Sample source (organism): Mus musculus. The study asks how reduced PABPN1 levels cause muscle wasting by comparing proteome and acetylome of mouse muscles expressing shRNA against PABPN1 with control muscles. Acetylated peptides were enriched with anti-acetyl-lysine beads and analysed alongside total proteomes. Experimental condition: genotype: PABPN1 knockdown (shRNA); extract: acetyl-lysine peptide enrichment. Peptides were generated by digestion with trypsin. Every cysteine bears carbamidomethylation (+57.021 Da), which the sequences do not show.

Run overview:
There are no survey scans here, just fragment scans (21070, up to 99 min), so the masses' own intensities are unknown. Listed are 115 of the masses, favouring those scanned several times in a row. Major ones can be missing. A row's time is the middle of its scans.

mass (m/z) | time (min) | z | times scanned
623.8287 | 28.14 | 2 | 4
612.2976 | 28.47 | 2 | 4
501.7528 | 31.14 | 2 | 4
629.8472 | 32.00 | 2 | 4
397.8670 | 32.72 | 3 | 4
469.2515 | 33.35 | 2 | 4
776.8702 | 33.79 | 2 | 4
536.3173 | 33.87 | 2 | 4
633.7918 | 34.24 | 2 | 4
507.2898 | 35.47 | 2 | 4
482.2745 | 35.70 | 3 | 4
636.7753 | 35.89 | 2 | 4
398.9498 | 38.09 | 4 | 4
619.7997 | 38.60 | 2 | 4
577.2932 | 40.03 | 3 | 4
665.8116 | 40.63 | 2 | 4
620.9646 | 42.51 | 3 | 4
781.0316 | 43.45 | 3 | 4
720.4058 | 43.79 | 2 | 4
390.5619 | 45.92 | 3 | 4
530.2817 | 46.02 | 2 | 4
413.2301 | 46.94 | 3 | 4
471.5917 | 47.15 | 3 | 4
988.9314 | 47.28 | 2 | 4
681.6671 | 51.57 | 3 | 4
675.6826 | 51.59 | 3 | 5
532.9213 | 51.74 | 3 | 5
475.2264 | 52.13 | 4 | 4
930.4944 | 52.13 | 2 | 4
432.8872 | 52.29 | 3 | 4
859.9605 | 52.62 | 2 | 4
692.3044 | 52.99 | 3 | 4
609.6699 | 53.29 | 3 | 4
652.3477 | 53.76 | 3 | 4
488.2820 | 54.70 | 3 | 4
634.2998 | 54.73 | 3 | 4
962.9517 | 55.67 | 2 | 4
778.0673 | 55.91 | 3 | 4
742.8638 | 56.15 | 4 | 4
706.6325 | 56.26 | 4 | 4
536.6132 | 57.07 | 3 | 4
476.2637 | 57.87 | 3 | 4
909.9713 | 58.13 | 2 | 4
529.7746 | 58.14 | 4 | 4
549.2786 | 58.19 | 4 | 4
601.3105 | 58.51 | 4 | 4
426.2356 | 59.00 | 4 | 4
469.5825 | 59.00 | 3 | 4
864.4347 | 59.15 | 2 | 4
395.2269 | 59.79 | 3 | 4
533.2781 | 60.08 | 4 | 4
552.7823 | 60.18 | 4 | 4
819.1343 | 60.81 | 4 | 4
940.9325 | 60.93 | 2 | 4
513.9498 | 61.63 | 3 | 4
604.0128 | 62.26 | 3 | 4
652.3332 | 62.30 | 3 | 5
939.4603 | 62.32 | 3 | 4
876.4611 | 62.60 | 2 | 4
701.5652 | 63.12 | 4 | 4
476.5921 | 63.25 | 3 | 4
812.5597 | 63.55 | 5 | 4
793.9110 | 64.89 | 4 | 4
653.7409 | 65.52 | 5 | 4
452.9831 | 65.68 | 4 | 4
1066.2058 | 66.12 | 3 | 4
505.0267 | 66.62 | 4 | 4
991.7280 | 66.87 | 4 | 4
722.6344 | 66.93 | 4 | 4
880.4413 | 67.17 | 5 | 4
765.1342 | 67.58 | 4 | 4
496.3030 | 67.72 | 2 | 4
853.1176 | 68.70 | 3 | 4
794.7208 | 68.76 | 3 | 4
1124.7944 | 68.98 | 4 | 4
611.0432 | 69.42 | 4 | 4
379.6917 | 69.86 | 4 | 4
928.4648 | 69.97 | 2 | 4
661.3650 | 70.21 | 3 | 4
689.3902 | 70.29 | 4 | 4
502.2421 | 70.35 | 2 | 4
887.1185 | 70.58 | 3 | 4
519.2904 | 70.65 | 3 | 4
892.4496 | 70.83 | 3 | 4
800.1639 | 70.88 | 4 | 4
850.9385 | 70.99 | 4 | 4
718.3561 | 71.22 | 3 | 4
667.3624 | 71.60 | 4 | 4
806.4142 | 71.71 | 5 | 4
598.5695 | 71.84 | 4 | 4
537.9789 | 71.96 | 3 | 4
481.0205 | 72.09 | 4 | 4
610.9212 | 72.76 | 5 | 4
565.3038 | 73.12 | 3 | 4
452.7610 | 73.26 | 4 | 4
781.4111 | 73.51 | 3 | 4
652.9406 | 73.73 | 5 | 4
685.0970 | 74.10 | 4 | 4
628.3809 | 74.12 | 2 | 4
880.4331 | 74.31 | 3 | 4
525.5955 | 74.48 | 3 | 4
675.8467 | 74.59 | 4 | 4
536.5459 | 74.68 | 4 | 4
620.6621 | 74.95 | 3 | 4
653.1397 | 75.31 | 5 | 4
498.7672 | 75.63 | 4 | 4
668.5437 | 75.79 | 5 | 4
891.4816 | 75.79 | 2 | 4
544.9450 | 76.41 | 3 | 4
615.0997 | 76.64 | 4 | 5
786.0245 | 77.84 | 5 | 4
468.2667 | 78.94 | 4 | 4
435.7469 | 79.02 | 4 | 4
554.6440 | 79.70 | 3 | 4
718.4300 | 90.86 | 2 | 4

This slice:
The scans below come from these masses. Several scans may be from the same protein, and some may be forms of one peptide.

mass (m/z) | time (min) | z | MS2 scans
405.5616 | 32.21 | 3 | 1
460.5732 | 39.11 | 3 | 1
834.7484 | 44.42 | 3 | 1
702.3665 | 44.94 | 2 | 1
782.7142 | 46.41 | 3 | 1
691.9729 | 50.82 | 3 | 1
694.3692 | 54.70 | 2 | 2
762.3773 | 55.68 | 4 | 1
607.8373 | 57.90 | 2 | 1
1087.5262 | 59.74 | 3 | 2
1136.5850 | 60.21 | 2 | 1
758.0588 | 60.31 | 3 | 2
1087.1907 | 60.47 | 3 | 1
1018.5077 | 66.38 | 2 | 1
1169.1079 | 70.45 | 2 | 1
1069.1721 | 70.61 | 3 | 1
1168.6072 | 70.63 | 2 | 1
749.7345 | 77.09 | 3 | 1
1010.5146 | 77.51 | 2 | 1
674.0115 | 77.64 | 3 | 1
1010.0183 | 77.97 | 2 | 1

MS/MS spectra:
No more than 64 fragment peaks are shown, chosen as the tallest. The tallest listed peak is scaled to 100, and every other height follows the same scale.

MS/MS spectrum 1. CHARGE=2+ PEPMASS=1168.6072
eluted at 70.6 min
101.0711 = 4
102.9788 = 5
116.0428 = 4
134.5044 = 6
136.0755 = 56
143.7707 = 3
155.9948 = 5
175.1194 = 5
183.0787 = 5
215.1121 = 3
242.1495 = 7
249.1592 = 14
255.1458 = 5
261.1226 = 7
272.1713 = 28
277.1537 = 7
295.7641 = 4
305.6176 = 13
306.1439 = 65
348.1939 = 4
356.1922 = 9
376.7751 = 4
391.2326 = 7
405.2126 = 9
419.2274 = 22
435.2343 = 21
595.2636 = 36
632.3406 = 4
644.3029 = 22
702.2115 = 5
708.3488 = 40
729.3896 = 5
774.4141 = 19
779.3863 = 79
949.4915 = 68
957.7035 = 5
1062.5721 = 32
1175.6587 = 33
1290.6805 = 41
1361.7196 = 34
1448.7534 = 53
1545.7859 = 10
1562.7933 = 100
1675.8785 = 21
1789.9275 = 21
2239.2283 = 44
Peak labels: 175.1194 [y1], 272.1713 [y2], 435.2343 [y3], 595.2636 [y4], 708.3488 [y5], 779.3863 [y6], 949.4915 [y7], 1062.5721 [y8], 1175.6587 [y9], 1290.6805 [y10], 1361.7196 [y11], 1448.7534 [y12], 1562.7933 [y13], 1675.8785 [y14], 1789.9275 [y15], 306.1439 [b3], 419.2274 [b4], 774.4141 [b7], 255.1458 [y2-NH3], 644.3029 [b6-NH3], 391.2326 [a4], 242.1495 [LQ internal], 249.1592 [YL-CO internal], 261.1226 [YP internal], 277.1537 [YL internal], 348.1939 [AYL internal], 356.1922 [LQN internal], 405.2126 [YLQ internal], 101.0711 [imm Q], 136.0755 [imm Y]
Ranking:
- AAYLQNLNSADLLK(+42.01)ALCYPR (99%)

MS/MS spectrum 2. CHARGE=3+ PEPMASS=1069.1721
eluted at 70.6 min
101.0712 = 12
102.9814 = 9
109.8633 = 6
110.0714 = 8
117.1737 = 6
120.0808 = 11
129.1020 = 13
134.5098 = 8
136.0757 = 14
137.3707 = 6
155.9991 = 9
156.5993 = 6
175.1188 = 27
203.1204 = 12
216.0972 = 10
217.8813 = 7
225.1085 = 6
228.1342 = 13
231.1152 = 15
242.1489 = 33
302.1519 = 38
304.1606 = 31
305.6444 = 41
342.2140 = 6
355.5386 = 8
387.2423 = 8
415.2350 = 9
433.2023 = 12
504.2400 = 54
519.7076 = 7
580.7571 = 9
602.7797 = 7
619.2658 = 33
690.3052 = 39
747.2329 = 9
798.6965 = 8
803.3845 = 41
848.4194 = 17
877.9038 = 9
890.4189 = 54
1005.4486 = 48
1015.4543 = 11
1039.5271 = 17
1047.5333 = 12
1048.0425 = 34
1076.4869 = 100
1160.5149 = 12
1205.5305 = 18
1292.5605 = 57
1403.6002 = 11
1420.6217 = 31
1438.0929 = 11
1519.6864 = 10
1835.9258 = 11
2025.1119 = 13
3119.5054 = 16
Peak labels: 175.1188 [y1], 304.1606 [y2], 433.2023 [y3], 504.2400 [y4], 619.2658 [y5], 690.3052 [y6], 890.4189 [y8], 1005.4486 [y9], 1076.4869 [y10], 1205.5305 [y11], 1292.5605 [y12], 1420.6217 [y13], 1519.6864 [y14], 231.1152 [b2], 302.1519 [b3], 415.2350 [b4], 803.3845 [b7], 1403.6002 [y13-NH3], 203.1204 [a2], 387.2423 [a4], 216.0972 [QS internal], 228.1342 [QV internal], 242.1489 [LQ internal], 101.0712 [imm Q]
Ranking:
- MVALMQEK(+42.01)N(+0.98)DLQLQVQSEADSLADAEER isolated at M+1 (40%)
- MVALMQEK(+42.01)NDLQLQVQSEADSLADAEER isolated at M+2 (20%)
- MVALMQEK(+42.01)NDLQ(+0.98)LQVQSEADSLADAEER isolated at M+1 (10%)
- MVALMQ(+0.98)EK(+42.01)NDLQLQVQSEADSLADAEER isolated at M+1 (10%)

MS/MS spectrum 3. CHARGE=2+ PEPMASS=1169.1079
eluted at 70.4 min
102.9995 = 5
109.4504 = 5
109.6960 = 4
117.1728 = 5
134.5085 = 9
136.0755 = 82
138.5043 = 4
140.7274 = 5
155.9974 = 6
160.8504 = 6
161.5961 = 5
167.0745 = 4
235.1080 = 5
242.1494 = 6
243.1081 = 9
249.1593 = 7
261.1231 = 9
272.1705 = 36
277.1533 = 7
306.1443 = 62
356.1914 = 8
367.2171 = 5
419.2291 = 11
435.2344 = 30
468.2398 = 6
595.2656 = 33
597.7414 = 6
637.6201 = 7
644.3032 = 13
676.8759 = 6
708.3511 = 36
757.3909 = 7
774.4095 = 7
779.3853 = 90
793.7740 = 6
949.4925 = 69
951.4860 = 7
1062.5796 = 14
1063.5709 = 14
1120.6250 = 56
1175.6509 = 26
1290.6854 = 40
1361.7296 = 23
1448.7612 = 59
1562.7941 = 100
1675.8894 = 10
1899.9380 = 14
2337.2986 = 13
Peak labels: 272.1705 [y2], 435.2344 [y3], 595.2656 [y4], 708.3511 [y5], 779.3853 [y6], 949.4925 [y7], 1062.5796 [y8], 1175.6509 [y9], 1290.6854 [y10], 1361.7296 [y11], 1448.7612 [y12], 1562.7941 [y13], 1675.8894 [y14], 306.1443 [b3], 419.2291 [b4], 774.4095 [b7], 951.4860 [b17++], 1899.9380 [y16-H2O], 644.3032 [b6-NH3], 757.3909 [b7-NH3], 235.1080 [AY internal], 242.1494 [LQ internal], 243.1081 [QN internal], 249.1593 [YL-CO internal], 261.1231 [YP internal], 277.1533 [YL internal], 356.1914 [LQN internal], 136.0755 [imm Y]
Ranking:
- AAYLQNLNSADLLK(+42.01)ALCYPR isolated at M+1 (99%)

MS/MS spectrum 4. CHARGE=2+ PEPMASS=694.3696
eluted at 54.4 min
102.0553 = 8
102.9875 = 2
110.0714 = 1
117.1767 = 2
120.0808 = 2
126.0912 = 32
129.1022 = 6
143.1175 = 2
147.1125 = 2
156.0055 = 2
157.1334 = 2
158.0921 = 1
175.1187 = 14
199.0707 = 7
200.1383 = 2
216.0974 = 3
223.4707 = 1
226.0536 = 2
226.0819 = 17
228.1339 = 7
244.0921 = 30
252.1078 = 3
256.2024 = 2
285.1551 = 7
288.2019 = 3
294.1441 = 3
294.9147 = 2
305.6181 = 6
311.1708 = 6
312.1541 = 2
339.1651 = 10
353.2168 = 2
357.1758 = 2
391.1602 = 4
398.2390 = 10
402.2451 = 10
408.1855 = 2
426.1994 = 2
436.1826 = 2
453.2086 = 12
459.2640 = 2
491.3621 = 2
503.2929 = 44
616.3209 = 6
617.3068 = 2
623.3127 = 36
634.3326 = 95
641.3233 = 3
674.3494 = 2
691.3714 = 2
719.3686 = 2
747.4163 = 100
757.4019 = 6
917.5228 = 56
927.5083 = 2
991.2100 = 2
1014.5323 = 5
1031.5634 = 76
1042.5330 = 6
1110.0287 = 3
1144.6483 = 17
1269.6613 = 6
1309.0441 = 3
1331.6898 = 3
Peak labels: 175.1187 [y1], 288.2019 [y2], 402.2451 [y3], 503.2929 [y4], 634.3326 [y5], 747.4163 [y6], 917.5228 [y7], 459.2640 [y7++], 1031.5634 [y8], 1144.6483 [y9], 244.0921 [b2], 357.1758 [b3], 641.3233 [b5], 158.0921 [y1-NH3], 616.3209 [y5-H2O], 617.3068 [y5-NH3], 1014.5323 [y8-NH3], 226.0819 [b2-H2O], 339.1651 [b3-H2O], 453.2086 [b4-H2O], 623.3127 [b5-H2O], 102.0553 [a1], 216.0974 [a2], 200.1383 [NL-CO internal], 228.1339 [NL internal], 285.1551 [NK(+42.01) internal], 398.2390 [LNK(+42.01) internal], 126.0912 [imm K(ac)-NH3], 143.1175 [imm K(ac)]
Ranking:
- ENLNK(+42.01)LMTNLR (99%)

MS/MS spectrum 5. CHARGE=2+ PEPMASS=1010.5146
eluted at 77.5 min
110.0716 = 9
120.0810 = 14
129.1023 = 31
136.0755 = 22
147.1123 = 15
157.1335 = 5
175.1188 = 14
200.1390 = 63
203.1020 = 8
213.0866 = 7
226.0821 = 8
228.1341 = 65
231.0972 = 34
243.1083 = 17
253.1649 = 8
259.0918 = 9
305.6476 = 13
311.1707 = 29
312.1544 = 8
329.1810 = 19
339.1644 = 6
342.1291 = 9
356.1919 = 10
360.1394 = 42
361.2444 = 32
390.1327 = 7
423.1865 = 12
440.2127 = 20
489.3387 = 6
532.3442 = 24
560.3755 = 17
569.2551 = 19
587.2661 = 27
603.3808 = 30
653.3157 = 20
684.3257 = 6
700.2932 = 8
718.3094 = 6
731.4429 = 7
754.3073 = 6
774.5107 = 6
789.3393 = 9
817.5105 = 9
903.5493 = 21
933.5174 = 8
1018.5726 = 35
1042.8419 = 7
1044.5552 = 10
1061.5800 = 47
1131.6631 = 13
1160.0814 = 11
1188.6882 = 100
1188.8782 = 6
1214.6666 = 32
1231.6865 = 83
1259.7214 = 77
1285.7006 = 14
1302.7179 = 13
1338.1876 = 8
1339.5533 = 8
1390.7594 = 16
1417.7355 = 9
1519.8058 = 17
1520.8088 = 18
Peak labels: none
Ranking: no confident match

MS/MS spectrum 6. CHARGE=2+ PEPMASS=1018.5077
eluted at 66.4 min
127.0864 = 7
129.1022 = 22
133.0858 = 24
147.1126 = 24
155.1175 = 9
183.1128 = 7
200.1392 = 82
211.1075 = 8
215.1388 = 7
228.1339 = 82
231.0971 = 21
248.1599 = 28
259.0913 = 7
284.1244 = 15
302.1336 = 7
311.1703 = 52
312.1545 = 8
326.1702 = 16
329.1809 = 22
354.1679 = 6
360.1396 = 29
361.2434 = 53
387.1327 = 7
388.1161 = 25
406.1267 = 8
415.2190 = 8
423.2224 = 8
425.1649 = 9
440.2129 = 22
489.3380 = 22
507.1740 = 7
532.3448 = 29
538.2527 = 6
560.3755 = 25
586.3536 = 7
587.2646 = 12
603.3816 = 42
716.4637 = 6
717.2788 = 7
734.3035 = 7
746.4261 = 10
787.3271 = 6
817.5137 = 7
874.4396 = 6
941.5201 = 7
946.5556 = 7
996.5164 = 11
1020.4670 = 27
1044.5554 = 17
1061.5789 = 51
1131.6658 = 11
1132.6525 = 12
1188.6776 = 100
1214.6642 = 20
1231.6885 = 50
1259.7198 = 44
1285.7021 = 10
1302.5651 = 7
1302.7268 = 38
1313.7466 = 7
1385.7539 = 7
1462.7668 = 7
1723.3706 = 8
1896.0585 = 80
Peak labels: 147.1126 [y1], 248.1599 [y2], 361.2434 [y3], 532.3448 [y4], 603.3816 [y5], 716.4637 [y6], 817.5137 [y7], 946.5556 [y8], 1061.5789 [y9], 1231.6885 [y11], 1302.7268 [y12], 228.1339 [b2], 329.1809 [b3], 587.2646 [b5], 734.3035 [b6], 129.1022 [y1-H2O], 586.3536 [y5-NH3], 1044.5554 [y9-NH3], 1214.6642 [y11-NH3], 1285.7021 [y12-NH3], 1385.7539 [y13-CH4SO], 211.1075 [b2-NH3], 311.1703 [b3-H2O], 312.1545 [b3-NH3], 440.2129 [b4-H2O], 717.2788 [b6-NH3], 787.3271 [b7-H2O], 200.1392 [a2], 215.1388 [LT internal], 231.0971 [TE internal], 259.0913 [EE internal], 360.1396 [TEE internal], 388.1161 [EEM(+15.99)-H2O internal], 406.1267 [EEM(+15.99) internal], 415.2190 [ETIA internal], 507.1740 [TEEM(+15.99) internal]
Ranking:
- NLTEEM(+15.99)AGLDETIAK(+43.01)LTK (90%)

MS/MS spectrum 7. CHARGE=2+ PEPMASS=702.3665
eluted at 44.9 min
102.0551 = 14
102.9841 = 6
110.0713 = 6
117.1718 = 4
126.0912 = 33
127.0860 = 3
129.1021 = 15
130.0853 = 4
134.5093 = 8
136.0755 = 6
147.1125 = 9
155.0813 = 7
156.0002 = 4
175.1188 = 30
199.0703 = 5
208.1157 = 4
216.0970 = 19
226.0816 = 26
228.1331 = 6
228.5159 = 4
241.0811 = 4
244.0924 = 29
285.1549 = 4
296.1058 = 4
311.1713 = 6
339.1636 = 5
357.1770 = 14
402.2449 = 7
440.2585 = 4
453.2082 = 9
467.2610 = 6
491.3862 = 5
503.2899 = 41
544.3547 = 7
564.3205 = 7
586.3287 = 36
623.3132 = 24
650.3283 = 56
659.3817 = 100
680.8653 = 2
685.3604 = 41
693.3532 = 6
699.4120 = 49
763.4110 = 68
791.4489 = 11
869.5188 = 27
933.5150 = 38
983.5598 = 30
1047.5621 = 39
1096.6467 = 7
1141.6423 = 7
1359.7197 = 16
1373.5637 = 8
Against scan 4, the neutral mass is about 15.99 Da heavier. Recurring here: scan 4's b2, b3, y1, y3 and y4. Shifted by that mass, divided by the ion's charge: that scan's y5 to 650.3283, y6 to 763.4110, y7 to 933.5150, y7++ to 467.2610, y8 to 1047.5621.
Peak labels: 175.1188 [y1], 402.2449 [y3], 503.2899 [y4], 650.3283 [y5], 763.4110 [y6], 933.5150 [y7], 467.2610 [y7++], 1047.5621 [y8], 244.0924 [b2], 357.1770 [b3], 586.3287 [y5-CH4SO], 699.4120 [y6-CH4SO], 869.5188 [y7-CH4SO], 983.5598 [y8-CH4SO], 1096.6467 [y9-CH4SO], 226.0816 [b2-H2O], 339.1636 [b3-H2O], 453.2082 [b4-H2O], 623.3132 [b5-H2O], 102.0551 [a1], 216.0970 [a2], 228.1331 [NL internal], 285.1549 [NK(+42.01) internal], 126.0912 [imm K(ac)-NH3]
Ranking:
- ENLNK(+42.01)LM(+15.99)TNLR (99%)

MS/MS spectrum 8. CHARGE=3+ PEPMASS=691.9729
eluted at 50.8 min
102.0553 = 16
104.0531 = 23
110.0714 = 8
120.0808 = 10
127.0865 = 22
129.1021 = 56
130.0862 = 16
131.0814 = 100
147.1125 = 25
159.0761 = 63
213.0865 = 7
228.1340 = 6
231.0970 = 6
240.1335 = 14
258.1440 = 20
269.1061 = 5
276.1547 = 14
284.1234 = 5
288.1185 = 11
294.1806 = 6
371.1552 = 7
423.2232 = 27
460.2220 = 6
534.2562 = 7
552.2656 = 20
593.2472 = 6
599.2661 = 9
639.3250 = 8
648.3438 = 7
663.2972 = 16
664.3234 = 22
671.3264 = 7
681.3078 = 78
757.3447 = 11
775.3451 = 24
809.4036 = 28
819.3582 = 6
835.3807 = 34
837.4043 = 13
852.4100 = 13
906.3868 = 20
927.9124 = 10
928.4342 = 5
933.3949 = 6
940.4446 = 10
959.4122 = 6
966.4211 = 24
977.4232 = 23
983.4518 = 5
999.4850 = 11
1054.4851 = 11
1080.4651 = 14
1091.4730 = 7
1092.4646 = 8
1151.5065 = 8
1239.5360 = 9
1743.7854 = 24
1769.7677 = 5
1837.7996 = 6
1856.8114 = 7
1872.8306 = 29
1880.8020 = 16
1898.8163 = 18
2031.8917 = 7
Peak labels: 147.1125 [y1], 276.1547 [y2], 423.2232 [y3], 552.2656 [y4], 681.3078 [y5], 852.4100 [y6], 983.4518 [y7], 159.0761 [b2], 288.1185 [b3], 775.3451 [b7], 906.3868 [b8], 977.4232 [b9], 1091.4730 [b10], 129.1021 [y1-H2O], 130.0862 [y1-NH3], 258.1440 [y2-H2O], 534.2562 [y4-H2O], 663.2972 [y5-H2O], 835.3807 [y6-NH3], 966.4211 [y7-NH3], 1080.4651 [y8-NH3], 1151.5065 [y9-NH3], 1769.7677 [y14-NH3], 1898.8163 [y15-NH3], 371.1552 [b4-H2O], 959.4122 [b9-H2O], 131.0814 [a2], 213.0865 [ET-H2O internal], 231.0970 [ET internal], 460.2220 [KEMA internal], 102.0553 [imm E], 104.0531 [imm M], 120.0808 [imm F]
Ranking:
- SAETEKEMANMK(+43.01)EEFEK (90%)

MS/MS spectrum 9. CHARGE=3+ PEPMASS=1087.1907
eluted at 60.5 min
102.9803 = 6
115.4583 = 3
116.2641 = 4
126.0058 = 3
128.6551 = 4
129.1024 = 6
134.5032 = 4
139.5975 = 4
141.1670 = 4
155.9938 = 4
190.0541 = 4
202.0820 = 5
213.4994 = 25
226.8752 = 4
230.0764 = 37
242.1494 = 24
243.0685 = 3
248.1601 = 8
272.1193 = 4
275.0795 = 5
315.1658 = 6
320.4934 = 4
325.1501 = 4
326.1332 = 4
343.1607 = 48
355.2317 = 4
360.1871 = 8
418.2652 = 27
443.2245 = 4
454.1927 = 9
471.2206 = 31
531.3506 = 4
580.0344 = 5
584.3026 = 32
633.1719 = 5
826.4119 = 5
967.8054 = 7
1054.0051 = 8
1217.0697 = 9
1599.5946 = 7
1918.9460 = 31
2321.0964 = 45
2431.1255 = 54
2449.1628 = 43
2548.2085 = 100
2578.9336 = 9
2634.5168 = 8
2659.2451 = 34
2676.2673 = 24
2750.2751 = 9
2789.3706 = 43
Peak labels: 248.1601 [y2], 418.2652 [y3], 531.3506 [y4], 1918.9460 [y16], 2321.0964 [y20], 2449.1628 [y21], 2548.2085 [y22], 2676.2673 [y23], 2789.3706 [y24], 230.0764 [b2], 343.1607 [b3], 471.2206 [b4], 584.3026 [b5], 129.1024 [y1-H2O], 2431.1255 [y21-H2O], 2659.2451 [y23-NH3], 325.1501 [b3-H2O], 326.1332 [b3-NH3], 454.1927 [b4-NH3], 202.0820 [a2], 315.1658 [a3], 443.2245 [a4], 242.1494 [LQ internal], 355.2317 [LQL internal]
Ranking:
- NDLQLQVQSEADSLADAEERCDQLIK(+42.01)TK (90%)

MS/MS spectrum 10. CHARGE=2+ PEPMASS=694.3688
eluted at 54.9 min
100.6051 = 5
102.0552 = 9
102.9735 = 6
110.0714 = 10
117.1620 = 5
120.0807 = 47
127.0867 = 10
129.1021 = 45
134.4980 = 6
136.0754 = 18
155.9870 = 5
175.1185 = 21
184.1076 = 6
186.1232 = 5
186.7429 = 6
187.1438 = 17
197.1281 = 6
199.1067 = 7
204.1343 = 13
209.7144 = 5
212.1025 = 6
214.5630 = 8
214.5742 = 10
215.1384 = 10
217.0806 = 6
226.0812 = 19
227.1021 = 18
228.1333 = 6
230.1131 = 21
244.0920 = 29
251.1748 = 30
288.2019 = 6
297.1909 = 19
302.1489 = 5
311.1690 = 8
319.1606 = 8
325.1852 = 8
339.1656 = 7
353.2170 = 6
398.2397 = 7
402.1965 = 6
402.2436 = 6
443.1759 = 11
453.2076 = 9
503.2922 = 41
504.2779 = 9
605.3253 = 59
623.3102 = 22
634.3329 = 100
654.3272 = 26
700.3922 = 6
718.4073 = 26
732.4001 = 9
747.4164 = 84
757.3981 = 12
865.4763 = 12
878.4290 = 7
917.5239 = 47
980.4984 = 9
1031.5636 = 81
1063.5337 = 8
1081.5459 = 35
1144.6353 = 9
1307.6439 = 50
The same precursor as scan 4. Shared peaks include scan 4's y1, y2, y3, y4, y5, y6, y7 and y8.
Peak labels: 175.1185 [y1], 288.2019 [y2], 402.2436 [y3], 503.2922 [y4], 634.3329 [y5], 747.4164 [y6], 917.5239 [y7], 1031.5636 [y8], 244.0920 [b2], 226.0812 [b2-H2O], 339.1656 [b3-H2O], 453.2076 [b4-H2O], 623.3102 [b5-H2O], 102.0552 [a1], 228.1333 [NL internal], 398.2397 [LNK(+42.01) internal]
Ranking:
- ENLNK(+42.01)LMTNLR (99%)

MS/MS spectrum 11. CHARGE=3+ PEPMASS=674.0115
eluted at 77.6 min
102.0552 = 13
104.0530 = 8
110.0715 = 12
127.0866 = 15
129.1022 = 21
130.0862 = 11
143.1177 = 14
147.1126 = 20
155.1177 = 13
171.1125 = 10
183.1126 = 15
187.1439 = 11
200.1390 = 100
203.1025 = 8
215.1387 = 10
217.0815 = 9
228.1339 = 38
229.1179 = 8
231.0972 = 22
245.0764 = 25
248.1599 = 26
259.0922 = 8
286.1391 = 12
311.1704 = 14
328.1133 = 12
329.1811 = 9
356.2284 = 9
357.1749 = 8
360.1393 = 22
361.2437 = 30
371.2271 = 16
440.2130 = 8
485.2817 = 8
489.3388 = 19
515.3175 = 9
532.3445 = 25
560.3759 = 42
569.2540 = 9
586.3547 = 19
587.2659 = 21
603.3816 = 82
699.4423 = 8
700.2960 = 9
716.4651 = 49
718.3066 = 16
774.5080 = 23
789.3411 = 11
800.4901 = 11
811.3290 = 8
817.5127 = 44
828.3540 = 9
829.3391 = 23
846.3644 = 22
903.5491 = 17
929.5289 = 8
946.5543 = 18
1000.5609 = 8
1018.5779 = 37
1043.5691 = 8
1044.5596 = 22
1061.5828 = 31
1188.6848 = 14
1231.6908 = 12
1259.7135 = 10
Against scan 6, this peptide measures about 15.99 Da lighter. Shared peaks include that scan's y3, y4, y5, y6, y7, y8, y9 and y11. Shifted by that mass: scan 6's b6 to 718.3066.
Peak labels: 147.1126 [y1], 248.1599 [y2], 361.2437 [y3], 532.3445 [y4], 603.3816 [y5], 716.4651 [y6], 817.5127 [y7], 946.5543 [y8], 1061.5828 [y9], 1231.6908 [y11], 228.1339 [b2], 329.1811 [b3], 587.2659 [b5], 718.3066 [b6], 789.3411 [b7], 846.3644 [b8], 129.1022 [y1-H2O], 130.0862 [y1-NH3], 515.3175 [y4-NH3], 586.3547 [y5-NH3], 699.4423 [y6-NH3], 800.4901 [y7-NH3], 929.5289 [y8-NH3], 1043.5691 [y9-H2O], 1044.5596 [y9-NH3], 311.1704 [b3-H2O], 440.2130 [b4-H2O], 569.2540 [b5-H2O], 700.2960 [b6-H2O], 828.3540 [b8-H2O], 829.3391 [b8-NH3], 200.1390 [a2], 143.1177 [GL-CO internal], 171.1125 [GL internal], 187.1439 [LT-CO internal], 203.1025 [TE-CO internal], 215.1387 [LT internal], 217.0815 [DE-CO internal], 229.1179 [LD internal], 231.0972 [TE internal], 245.0764 [DE internal], 259.0922 [EE internal], 286.1391 [GLD internal], 356.2284 [IAK(+43.01) internal], 357.1749 [AGLD internal], 360.1393 [TEE internal], 102.0552 [imm E], 104.0530 [imm M]
Ranking:
- NLTEEMAGLDETIAK(+43.01)LTK (90%)

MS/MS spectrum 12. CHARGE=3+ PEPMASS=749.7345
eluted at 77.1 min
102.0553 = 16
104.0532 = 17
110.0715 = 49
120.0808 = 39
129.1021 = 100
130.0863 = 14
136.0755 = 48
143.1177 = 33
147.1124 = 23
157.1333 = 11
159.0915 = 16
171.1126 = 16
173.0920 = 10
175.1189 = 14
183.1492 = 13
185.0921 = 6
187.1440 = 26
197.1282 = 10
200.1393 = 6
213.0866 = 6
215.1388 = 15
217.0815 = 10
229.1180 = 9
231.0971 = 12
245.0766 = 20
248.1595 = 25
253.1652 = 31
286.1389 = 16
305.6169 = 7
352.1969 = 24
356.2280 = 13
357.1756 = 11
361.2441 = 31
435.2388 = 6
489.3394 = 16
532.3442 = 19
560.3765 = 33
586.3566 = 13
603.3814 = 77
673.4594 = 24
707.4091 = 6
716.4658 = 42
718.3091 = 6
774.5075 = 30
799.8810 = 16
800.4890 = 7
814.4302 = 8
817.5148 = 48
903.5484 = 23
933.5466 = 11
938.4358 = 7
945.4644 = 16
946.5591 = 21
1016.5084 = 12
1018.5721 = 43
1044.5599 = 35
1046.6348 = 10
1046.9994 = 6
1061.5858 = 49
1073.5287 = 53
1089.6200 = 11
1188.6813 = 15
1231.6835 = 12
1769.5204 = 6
Compared with scan 11, this peptide measures about 227.17 Da heavier. The peaks in common include scan 11's y3, y4, y5, y6, y7, y8, y9 and y11. Moved by the same mass: that scan's b5 to 814.4302 (b7 here), b6 to 945.4644 (b8 here), b7 to 1016.5084 (b9 here), b8 to 1073.5287 (b10 here).
Peak labels: 147.1124 [y1], 248.1595 [y2], 361.2441 [y3], 532.3442 [y4], 603.3814 [y5], 716.4658 [y6], 817.5148 [y7], 946.5591 [y8], 1061.5858 [y9], 1231.6835 [y11], 814.4302 [b7], 945.4644 [b8], 1016.5084 [b9], 1073.5287 [b10], 129.1021 [y1-H2O], 130.0863 [y1-NH3], 586.3566 [y5-NH3], 800.4890 [y7-NH3], 1044.5599 [y9-NH3], 286.1389 [GLD internal], 356.2280 [KNL internal], 357.1756 [AGLD internal], 102.0553 [imm E], 104.0532 [imm M]
Ranking:
- VKNLTEEMAGLDETIAK(+43.01)LTK (90%)

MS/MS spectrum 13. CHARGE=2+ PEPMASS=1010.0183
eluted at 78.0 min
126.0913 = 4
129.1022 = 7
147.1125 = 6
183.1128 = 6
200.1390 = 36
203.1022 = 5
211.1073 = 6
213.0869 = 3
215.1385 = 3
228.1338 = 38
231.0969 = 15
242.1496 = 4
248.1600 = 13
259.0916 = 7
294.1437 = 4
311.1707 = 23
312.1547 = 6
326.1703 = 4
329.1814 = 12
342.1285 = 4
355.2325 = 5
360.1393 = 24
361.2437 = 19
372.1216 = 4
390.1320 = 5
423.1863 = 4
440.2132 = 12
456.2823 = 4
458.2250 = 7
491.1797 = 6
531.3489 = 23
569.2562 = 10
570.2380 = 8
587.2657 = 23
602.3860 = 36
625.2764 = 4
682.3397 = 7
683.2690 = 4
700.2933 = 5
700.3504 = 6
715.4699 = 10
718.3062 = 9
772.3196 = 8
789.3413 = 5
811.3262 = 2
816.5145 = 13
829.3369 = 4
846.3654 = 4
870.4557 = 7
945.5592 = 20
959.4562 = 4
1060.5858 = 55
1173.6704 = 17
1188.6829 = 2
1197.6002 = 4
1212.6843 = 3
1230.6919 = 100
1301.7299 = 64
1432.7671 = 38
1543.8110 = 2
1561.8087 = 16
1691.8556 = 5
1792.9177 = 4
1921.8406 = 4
Against scan 11, this peptide measures about 0.99 Da lighter. Shared peaks include scan 11's b3, b5, b6, b7, b8, y1, y2 and y3. Moved by the same mass: scan 11's y4 to 531.3489, y5 to 602.3860, y6 to 715.4699, y7 to 816.5145, y8 to 945.5592.
Peak labels: 147.1125 [y1], 248.1600 [y2], 361.2437 [y3], 531.3489 [y4], 602.3860 [y5], 715.4699 [y6], 816.5145 [y7], 945.5592 [y8], 1060.5858 [y9], 1173.6704 [y10], 1230.6919 [y11], 1301.7299 [y12], 1432.7671 [y13], 1561.8087 [y14], 228.1338 [b2], 329.1814 [b3], 458.2250 [b4], 587.2657 [b5], 718.3062 [b6], 789.3413 [b7], 846.3654 [b8], 959.4562 [b9], 129.1022 [y1-H2O], 1212.6843 [y11-H2O], 1543.8110 [y14-H2O], 211.1073 [b2-NH3], 311.1707 [b3-H2O], 312.1547 [b3-NH3], 440.2132 [b4-H2O], 569.2562 [b5-H2O], 570.2380 [b5-NH3], 700.2933 [b6-H2O], 772.3196 [b7-NH3], 829.3369 [b8-NH3], 200.1390 [a2], 203.1022 [TE-CO internal], 213.0869 [TE-H2O internal], 215.1385 [LT internal], 231.0969 [TE internal], 242.1496 [AK(+42.01) internal], 259.0916 [EE internal], 342.1285 [TEE-H2O internal], 355.2325 [IAK(+42.01) internal], 360.1393 [TEE internal], 372.1216 [EEM-H2O internal], 390.1320 [EEM internal], 456.2823 [TIAK(+42.01) internal], 491.1797 [TEEM internal], 126.0913 [imm K(ac)-NH3]
Ranking:
- NLTEEMAGLDETIAK(+42.01)LTK (99%)

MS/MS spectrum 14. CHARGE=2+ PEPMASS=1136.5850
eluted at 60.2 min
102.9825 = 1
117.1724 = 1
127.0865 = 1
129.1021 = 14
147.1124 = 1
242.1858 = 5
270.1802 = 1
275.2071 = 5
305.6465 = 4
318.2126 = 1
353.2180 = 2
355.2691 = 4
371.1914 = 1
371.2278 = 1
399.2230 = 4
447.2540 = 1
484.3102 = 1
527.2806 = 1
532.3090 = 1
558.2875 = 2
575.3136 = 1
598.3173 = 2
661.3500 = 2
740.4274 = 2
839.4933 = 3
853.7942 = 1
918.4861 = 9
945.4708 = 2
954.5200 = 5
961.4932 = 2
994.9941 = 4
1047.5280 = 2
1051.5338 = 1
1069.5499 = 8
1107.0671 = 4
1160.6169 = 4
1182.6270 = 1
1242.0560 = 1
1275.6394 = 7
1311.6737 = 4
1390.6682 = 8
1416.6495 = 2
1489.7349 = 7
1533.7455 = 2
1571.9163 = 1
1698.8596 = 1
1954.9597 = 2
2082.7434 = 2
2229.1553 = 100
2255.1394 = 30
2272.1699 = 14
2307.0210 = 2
Peak labels: 147.1124 [y1], 318.2126 [y2], 447.2540 [y3], 575.3136 [y4], 961.4932 [y8], 242.1858 [b2], 355.2691 [b3], 484.3102 [b4], 740.4274 [b6], 839.4933 [b7], 954.5200 [b8], 1069.5499 [b9], 1182.6270 [b10], 1311.6737 [b11], 1954.9597 [b17], 129.1021 [y1-H2O], 558.2875 [y4-NH3], 1416.6495 [y12-NH3], 1051.5338 [b9-H2O], 2272.1699 [precursor]
Ranking:
- IKLEQQVDDLEGSLEQEK(+43.01)K (90%)

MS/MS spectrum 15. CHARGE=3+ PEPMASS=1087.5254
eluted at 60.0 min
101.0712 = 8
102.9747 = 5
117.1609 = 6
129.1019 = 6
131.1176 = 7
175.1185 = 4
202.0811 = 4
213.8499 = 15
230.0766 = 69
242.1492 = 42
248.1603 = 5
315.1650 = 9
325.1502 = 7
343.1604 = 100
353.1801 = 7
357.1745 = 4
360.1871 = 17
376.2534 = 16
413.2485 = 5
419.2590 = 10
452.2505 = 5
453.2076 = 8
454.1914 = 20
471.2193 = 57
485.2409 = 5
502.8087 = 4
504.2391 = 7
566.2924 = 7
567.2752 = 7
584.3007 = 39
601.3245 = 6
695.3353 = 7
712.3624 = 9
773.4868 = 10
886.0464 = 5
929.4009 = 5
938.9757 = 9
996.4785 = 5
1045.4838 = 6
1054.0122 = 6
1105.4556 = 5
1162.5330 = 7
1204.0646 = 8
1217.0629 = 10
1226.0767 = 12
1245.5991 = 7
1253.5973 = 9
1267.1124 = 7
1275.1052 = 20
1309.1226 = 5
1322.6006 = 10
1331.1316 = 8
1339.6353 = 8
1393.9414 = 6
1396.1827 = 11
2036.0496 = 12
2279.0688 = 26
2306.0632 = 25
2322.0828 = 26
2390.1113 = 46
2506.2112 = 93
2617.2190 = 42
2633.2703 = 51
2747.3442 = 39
Peak labels: none
Ranking: not identified

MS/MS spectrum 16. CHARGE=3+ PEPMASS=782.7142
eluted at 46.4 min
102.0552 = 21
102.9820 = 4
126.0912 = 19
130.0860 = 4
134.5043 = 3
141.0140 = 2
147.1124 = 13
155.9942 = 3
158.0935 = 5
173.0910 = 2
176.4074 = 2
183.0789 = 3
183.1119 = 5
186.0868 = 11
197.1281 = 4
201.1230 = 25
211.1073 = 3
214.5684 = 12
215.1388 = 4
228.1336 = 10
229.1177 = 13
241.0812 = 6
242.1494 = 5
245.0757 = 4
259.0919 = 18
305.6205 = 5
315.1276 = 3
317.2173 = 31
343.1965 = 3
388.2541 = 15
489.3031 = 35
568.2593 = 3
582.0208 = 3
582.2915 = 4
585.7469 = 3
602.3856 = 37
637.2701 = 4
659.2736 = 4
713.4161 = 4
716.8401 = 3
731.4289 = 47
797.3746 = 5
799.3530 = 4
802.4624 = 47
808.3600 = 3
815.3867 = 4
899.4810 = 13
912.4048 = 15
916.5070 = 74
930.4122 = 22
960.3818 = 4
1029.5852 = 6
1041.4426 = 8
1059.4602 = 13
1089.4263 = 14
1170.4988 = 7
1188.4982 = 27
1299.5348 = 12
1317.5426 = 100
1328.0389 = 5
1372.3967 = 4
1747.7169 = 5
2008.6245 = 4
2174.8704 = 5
Peak labels: 147.1124 [y1], 317.2173 [y2], 388.2541 [y3], 489.3031 [y4], 602.3856 [y5], 731.4289 [y6], 802.4624 [y7], 916.5070 [y8], 1029.5852 [y9], 229.1177 [b2], 815.3867 [b7], 930.4122 [b8], 1059.4602 [b9], 1188.4982 [b10], 1317.5426 [b11], 659.2736 [b11++], 808.3600 [b14++], 130.0860 [y1-NH3], 713.4161 [y6-H2O], 899.4810 [y8-NH3], 211.1073 [b2-H2O], 797.3746 [b7-H2O], 912.4048 [b8-H2O], 1041.4426 [b9-H2O], 585.7469 [b10-H2O++], 1299.5348 [b11-H2O], 799.3530 [b14-H2O++], 102.0552 [a1], 201.1230 [a2], 158.0935 [NA-CO internal], 173.0910 [TA internal], 186.0868 [NA internal], 197.1281 [LT-H2O internal], 215.1388 [LT internal], 228.1336 [IN internal], 241.0812 [EE-H2O internal], 242.1494 [AK(+42.01) internal], 245.0757 [ED internal], 259.0919 [EE internal], 315.1276 [NAE internal], 343.1965 [TAK(+42.01) internal], 126.0912 [imm K(ac)-NH3]
Ranking:
- EVTERAEDEEEINAELTAK(+42.01)K (99%)

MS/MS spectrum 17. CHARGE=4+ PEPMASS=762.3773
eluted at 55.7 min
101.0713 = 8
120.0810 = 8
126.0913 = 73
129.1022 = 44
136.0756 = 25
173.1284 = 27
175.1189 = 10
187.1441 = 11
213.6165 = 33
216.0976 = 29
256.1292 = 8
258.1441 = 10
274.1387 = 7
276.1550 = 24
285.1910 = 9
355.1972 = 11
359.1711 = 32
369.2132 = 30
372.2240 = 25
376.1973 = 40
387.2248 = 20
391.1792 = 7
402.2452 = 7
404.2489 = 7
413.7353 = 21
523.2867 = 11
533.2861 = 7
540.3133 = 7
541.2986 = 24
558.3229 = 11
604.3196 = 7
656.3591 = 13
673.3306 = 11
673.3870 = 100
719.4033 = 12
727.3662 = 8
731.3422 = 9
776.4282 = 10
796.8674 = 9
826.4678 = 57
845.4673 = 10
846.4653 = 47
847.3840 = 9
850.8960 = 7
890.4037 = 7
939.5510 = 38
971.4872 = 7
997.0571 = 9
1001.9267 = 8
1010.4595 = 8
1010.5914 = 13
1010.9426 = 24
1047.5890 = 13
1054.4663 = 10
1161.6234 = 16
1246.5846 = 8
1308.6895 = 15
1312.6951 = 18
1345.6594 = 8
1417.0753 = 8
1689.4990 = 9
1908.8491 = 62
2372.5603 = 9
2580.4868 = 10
Peak labels: 276.1550 [y2], 391.1792 [y3], 1246.5846 [y10], 1345.6594 [y11], 673.3306 [y11++], 890.4037 [y15++], 1908.8491 [y16], 1054.4663 [y18++], 656.3591 [b6], 826.4678 [b7], 413.7353 [b7++], 939.5510 [b8], 1010.5914 [b9], 129.1022 [y1-H2O], 258.1441 [y2-H2O], 1010.4595 [y17-NH3++], 101.0713 [imm Q], 126.0913 [imm K(ac)-NH3]
Ranking:
- KLEGDLK(+42.01)LAQESTMDVENDKQQLDEK (90%)

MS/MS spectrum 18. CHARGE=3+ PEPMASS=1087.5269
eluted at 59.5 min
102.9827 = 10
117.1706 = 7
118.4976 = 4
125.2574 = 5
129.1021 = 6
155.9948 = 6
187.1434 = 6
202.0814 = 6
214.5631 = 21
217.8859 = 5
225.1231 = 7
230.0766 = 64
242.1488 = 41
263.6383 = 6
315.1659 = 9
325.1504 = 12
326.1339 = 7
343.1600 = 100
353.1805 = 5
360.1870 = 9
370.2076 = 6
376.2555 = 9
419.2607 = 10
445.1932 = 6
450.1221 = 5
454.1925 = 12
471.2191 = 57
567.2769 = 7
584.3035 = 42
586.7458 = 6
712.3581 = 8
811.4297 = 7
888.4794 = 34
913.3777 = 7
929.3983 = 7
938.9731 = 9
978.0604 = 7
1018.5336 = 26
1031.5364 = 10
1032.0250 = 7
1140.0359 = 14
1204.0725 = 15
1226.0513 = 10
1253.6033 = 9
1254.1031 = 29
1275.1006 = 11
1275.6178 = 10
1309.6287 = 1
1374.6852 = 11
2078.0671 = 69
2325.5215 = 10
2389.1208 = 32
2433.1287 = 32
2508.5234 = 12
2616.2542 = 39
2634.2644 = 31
Peak labels: 230.0766 [b2], 343.1600 [b3], 471.2191 [b4], 584.3035 [b5], 712.3581 [b6], 811.4297 [b7], 129.1021 [y1-H2O], 325.1504 [b3-H2O], 326.1339 [b3-NH3], 454.1925 [b4-NH3], 567.2769 [b5-NH3], 202.0814 [a2], 315.1659 [a3], 370.2076 [QLQ internal]
Ranking:
- NDLQLQVQSEADSLADAEERCDQLIK(+42.01)TK isolated at M+1 (40%)
- NDLQLQVQSEADSLADAEERCDQ(+0.98)LIK(+42.01)TK (15%)
- NDLQLQVQ(+0.98)SEADSLADAEERCDQLIK(+42.01)TK (5%)

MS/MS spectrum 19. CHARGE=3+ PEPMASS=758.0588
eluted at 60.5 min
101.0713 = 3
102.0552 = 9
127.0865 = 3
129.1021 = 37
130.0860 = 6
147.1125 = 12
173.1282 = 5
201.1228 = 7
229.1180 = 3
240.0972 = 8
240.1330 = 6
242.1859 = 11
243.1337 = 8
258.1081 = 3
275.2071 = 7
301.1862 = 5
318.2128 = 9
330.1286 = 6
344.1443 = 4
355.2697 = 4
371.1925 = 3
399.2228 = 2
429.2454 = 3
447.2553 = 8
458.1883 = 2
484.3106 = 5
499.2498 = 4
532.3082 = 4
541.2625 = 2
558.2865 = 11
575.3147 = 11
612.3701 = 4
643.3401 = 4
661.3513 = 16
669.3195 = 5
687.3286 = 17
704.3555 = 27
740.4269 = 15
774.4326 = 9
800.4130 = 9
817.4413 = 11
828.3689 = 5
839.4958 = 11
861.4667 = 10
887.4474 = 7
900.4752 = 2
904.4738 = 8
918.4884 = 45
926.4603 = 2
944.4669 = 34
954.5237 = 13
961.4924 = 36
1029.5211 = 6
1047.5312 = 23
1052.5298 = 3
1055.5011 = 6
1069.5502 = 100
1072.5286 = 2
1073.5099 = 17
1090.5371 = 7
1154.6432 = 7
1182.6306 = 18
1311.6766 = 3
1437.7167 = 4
Same neutral mass as scan 14, in a different charge state and at about the same time. The peaks in common include that scan's b9, b10, b11, y1, y2, y3, y4 and y8.
Peak labels: 147.1125 [y1], 318.2128 [y2], 447.2553 [y3], 575.3147 [y4], 704.3555 [y5], 817.4413 [y6], 904.4738 [y7], 961.4924 [y8], 1090.5371 [y9], 242.1859 [b2], 355.2697 [b3], 484.3106 [b4], 612.3701 [b5], 740.4269 [b6], 839.4958 [b7], 954.5237 [b8], 1069.5502 [b9], 1182.6306 [b10], 1311.6766 [b11], 129.1021 [y1-H2O], 130.0860 [y1-NH3], 301.1862 [y2-NH3], 429.2454 [y3-H2O], 558.2865 [y4-NH3], 687.3286 [y5-NH3], 800.4130 [y6-NH3], 887.4474 [y7-NH3], 944.4669 [y8-NH3], 1072.5286 [y9-H2O], 1073.5099 [y9-NH3], 1052.5298 [b9-NH3], 1437.7167 [b13-H2O], 1154.6432 [a10], 173.1282 [SL-CO internal], 201.1228 [SL internal], 229.1180 [DL internal], 240.0972 [EQ-H2O internal], 243.1337 [LE internal], 258.1081 [EQ internal], 330.1286 [VDD internal], 344.1443 [DDL internal], 371.1925 [LEQ internal], 458.1883 [QVDD internal], 499.2498 [LEQQ internal], 101.0713 [imm Q], 102.0552 [imm E]
Ranking:
- IKLEQQVDDLEGSLEQEK(+43.01)K (90%)

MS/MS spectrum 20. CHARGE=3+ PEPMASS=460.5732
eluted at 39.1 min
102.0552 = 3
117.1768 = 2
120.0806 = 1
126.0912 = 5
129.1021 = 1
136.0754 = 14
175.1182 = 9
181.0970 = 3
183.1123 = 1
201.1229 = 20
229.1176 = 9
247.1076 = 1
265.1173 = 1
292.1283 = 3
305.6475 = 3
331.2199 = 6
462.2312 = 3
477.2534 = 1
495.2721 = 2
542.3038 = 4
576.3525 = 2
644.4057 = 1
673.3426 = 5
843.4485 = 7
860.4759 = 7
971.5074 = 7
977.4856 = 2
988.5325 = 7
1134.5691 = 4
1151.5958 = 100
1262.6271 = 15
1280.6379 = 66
Peak labels: 175.1182 [y1], 331.2199 [y2], 860.4759 [y6], 988.5325 [y7], 1151.5958 [y8], 1280.6379 [y9], 229.1176 [b2], 542.3038 [y4-NH3], 673.3426 [y5-NH3], 843.4485 [y6-NH3], 971.5074 [y7-NH3], 1134.5691 [y8-NH3], 1262.6271 [y9-H2O], 201.1229 [a2], 292.1283 [YQ internal], 462.2312 [YQK(+42.01) internal], 102.0552 [imm E], 126.0912 [imm K(ac)-NH3], 136.0754 [imm Y]
Ranking:
- VEYQK(+42.01)MVERR (99%)

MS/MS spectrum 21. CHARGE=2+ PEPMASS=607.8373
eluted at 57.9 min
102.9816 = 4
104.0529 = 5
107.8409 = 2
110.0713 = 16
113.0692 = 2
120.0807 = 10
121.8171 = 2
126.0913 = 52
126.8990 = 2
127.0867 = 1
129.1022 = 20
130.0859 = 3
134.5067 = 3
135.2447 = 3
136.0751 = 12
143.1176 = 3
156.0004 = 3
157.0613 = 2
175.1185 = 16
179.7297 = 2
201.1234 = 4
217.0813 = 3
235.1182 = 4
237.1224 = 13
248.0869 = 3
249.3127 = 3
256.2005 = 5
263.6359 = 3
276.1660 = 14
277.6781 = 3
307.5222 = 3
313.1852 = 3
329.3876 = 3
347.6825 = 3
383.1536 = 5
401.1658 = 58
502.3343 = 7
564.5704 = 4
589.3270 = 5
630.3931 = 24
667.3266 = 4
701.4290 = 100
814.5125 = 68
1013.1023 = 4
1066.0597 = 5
Peak labels: 175.1185 [y1], 276.1660 [y2], 502.3343 [y4], 630.3931 [y5], 701.4290 [y6], 814.5125 [y7], 401.1658 [b3], 383.1536 [b3-H2O], 313.1852 [LAQ internal], 126.0913 [imm K(ac)-NH3], 143.1176 [imm K(ac)]
Ranking:
- DDK(+42.01)LAQLITR (99%)

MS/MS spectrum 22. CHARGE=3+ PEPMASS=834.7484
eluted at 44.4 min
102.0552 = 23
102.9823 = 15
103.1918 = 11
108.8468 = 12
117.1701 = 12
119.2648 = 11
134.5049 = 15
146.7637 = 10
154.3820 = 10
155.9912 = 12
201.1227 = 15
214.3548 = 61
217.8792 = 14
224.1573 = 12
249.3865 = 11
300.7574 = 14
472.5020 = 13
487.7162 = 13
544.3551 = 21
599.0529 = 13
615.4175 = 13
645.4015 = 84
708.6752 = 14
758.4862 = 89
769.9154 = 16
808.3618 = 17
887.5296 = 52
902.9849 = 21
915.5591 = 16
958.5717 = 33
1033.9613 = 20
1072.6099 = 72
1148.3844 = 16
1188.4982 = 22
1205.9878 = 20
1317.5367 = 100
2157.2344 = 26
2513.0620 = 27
Peak labels: 544.3551 [y4], 645.4015 [y5], 758.4862 [y6], 887.5296 [y7], 958.5717 [y8], 1072.6099 [y9], 1188.4982 [b10], 1317.5367 [b11], 808.3618 [b14++], 102.0552 [a1], 201.1227 [a2]
Ranking:
- EVTERAEDEEEINAELTAK(+42.01)KR (50%)
- EVTERAEDEEEINAELTAKK(+42.01)R (40%)

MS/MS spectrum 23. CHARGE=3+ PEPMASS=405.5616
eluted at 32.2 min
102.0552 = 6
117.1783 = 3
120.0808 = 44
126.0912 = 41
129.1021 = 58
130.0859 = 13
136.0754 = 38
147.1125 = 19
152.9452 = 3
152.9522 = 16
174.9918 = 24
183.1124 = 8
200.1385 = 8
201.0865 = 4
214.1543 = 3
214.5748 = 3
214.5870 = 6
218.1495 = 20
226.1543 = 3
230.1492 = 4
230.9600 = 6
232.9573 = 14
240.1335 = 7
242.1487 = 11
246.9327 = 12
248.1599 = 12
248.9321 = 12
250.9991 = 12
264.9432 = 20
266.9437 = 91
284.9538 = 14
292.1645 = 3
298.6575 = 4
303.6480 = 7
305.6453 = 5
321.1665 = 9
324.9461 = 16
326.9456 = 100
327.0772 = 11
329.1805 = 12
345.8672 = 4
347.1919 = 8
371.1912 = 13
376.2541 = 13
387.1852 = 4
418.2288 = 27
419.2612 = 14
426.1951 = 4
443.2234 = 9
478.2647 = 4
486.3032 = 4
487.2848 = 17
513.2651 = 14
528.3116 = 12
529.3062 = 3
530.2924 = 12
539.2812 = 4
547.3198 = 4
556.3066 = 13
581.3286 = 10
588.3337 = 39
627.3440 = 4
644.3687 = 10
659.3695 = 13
Peak labels: 147.1125 [y1], 218.1495 [y2], 347.1919 [y3], 418.2288 [y4], 588.3337 [y5], 659.3695 [y6], 200.1385 [b2], 329.1805 [b3], 443.2234 [b4], 556.3066 [b5], 627.3440 [b6], 129.1021 [y1-H2O], 130.0859 [y1-NH3], 183.1124 [b2-NH3], 426.1951 [b4-NH3], 539.2812 [b5-NH3], 528.3116 [a5], 371.1912 [K(+42.01)AE internal], 102.0552 [imm E], 126.0912 [imm K(ac)-NH3]
Ranking:
- AKENLAK(+42.01)AEAK (99%)

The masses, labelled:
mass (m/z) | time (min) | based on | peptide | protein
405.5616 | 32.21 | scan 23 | AKENLAK(+42.01)AEAK | Myh1
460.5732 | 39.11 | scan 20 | VEYQK(+42.01)MVERR | Myh1 (or a close relative)
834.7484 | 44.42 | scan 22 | EVTERAEDEEEINAELTAK(+42.01)KR (site uncertain) | Myh1 (or a close relative)
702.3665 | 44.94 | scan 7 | ENLNK(+42.01)LM(+15.99)TNLR | Myh1 (or a close relative)
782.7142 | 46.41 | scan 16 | EVTERAEDEEEINAELTAK(+42.01)K | Myh1 (or a close relative)
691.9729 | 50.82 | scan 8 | SAETEKEMANMK(+43.01)EEFEK | Myh1
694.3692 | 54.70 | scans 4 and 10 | ENLNK(+42.01)LMTNLR | Myh1 (or a close relative)
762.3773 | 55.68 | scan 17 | KLEGDLK(+42.01)LAQESTMDVENDKQQLDEK | Myh1
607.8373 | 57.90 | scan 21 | DDK(+42.01)LAQLITR | Myh1 (or a close relative)
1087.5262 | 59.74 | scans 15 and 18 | NDLQLQVQSEADSLADAEERCDQLIK(+42.01)TK isolated at M+1 (only a guess) | Myh1, if the peptide is right
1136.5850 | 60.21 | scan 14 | IKLEQQVDDLEGSLEQEK(+43.01)K | Myh1 (or a close relative)
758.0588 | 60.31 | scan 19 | IKLEQQVDDLEGSLEQEK(+43.01)K | Myh1 (or a close relative)
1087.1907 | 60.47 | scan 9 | NDLQLQVQSEADSLADAEERCDQLIK(+42.01)TK | Myh1
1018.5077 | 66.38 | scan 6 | NLTEEM(+15.99)AGLDETIAK(+43.01)LTK | Myh1 (or a close relative)
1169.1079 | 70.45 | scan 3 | AAYLQNLNSADLLK(+42.01)ALCYPR isolated at M+1 | Myh1
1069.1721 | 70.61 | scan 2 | MVALMQEK(+42.01)N(+0.98)DLQLQVQSEADSLADAEER isolated at M+1 (only a guess) | Myh1, if the peptide is right
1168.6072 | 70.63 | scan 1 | AAYLQNLNSADLLK(+42.01)ALCYPR | Myh1
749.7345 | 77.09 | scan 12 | VKNLTEEMAGLDETIAK(+43.01)LTK | Myh1 (or a close relative)
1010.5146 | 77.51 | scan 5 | not assigned | -
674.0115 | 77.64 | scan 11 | NLTEEMAGLDETIAK(+43.01)LTK | Myh1 (or a close relative)
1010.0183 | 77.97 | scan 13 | NLTEEMAGLDETIAK(+42.01)LTK | Myh1 (or a close relative)

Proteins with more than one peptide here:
- Scans 1, 3, 4, 6, 7, 8, 9, 10, 11, 12, 13, 14, 16, 17, 19, 20, 21, 22 and 23: 13 peptides of Myosin-1 (Myh1, Q5SX40). These scans cover residues 387-406, 660-670, 785-794, 806-815, 849-876, 892-919, 928-948, 982-1001, 1032-1050 and 1061-1086 of its 1942 residues. 8 of the peptides could also come from a close relative. Scans 2 and 18 may belong here too.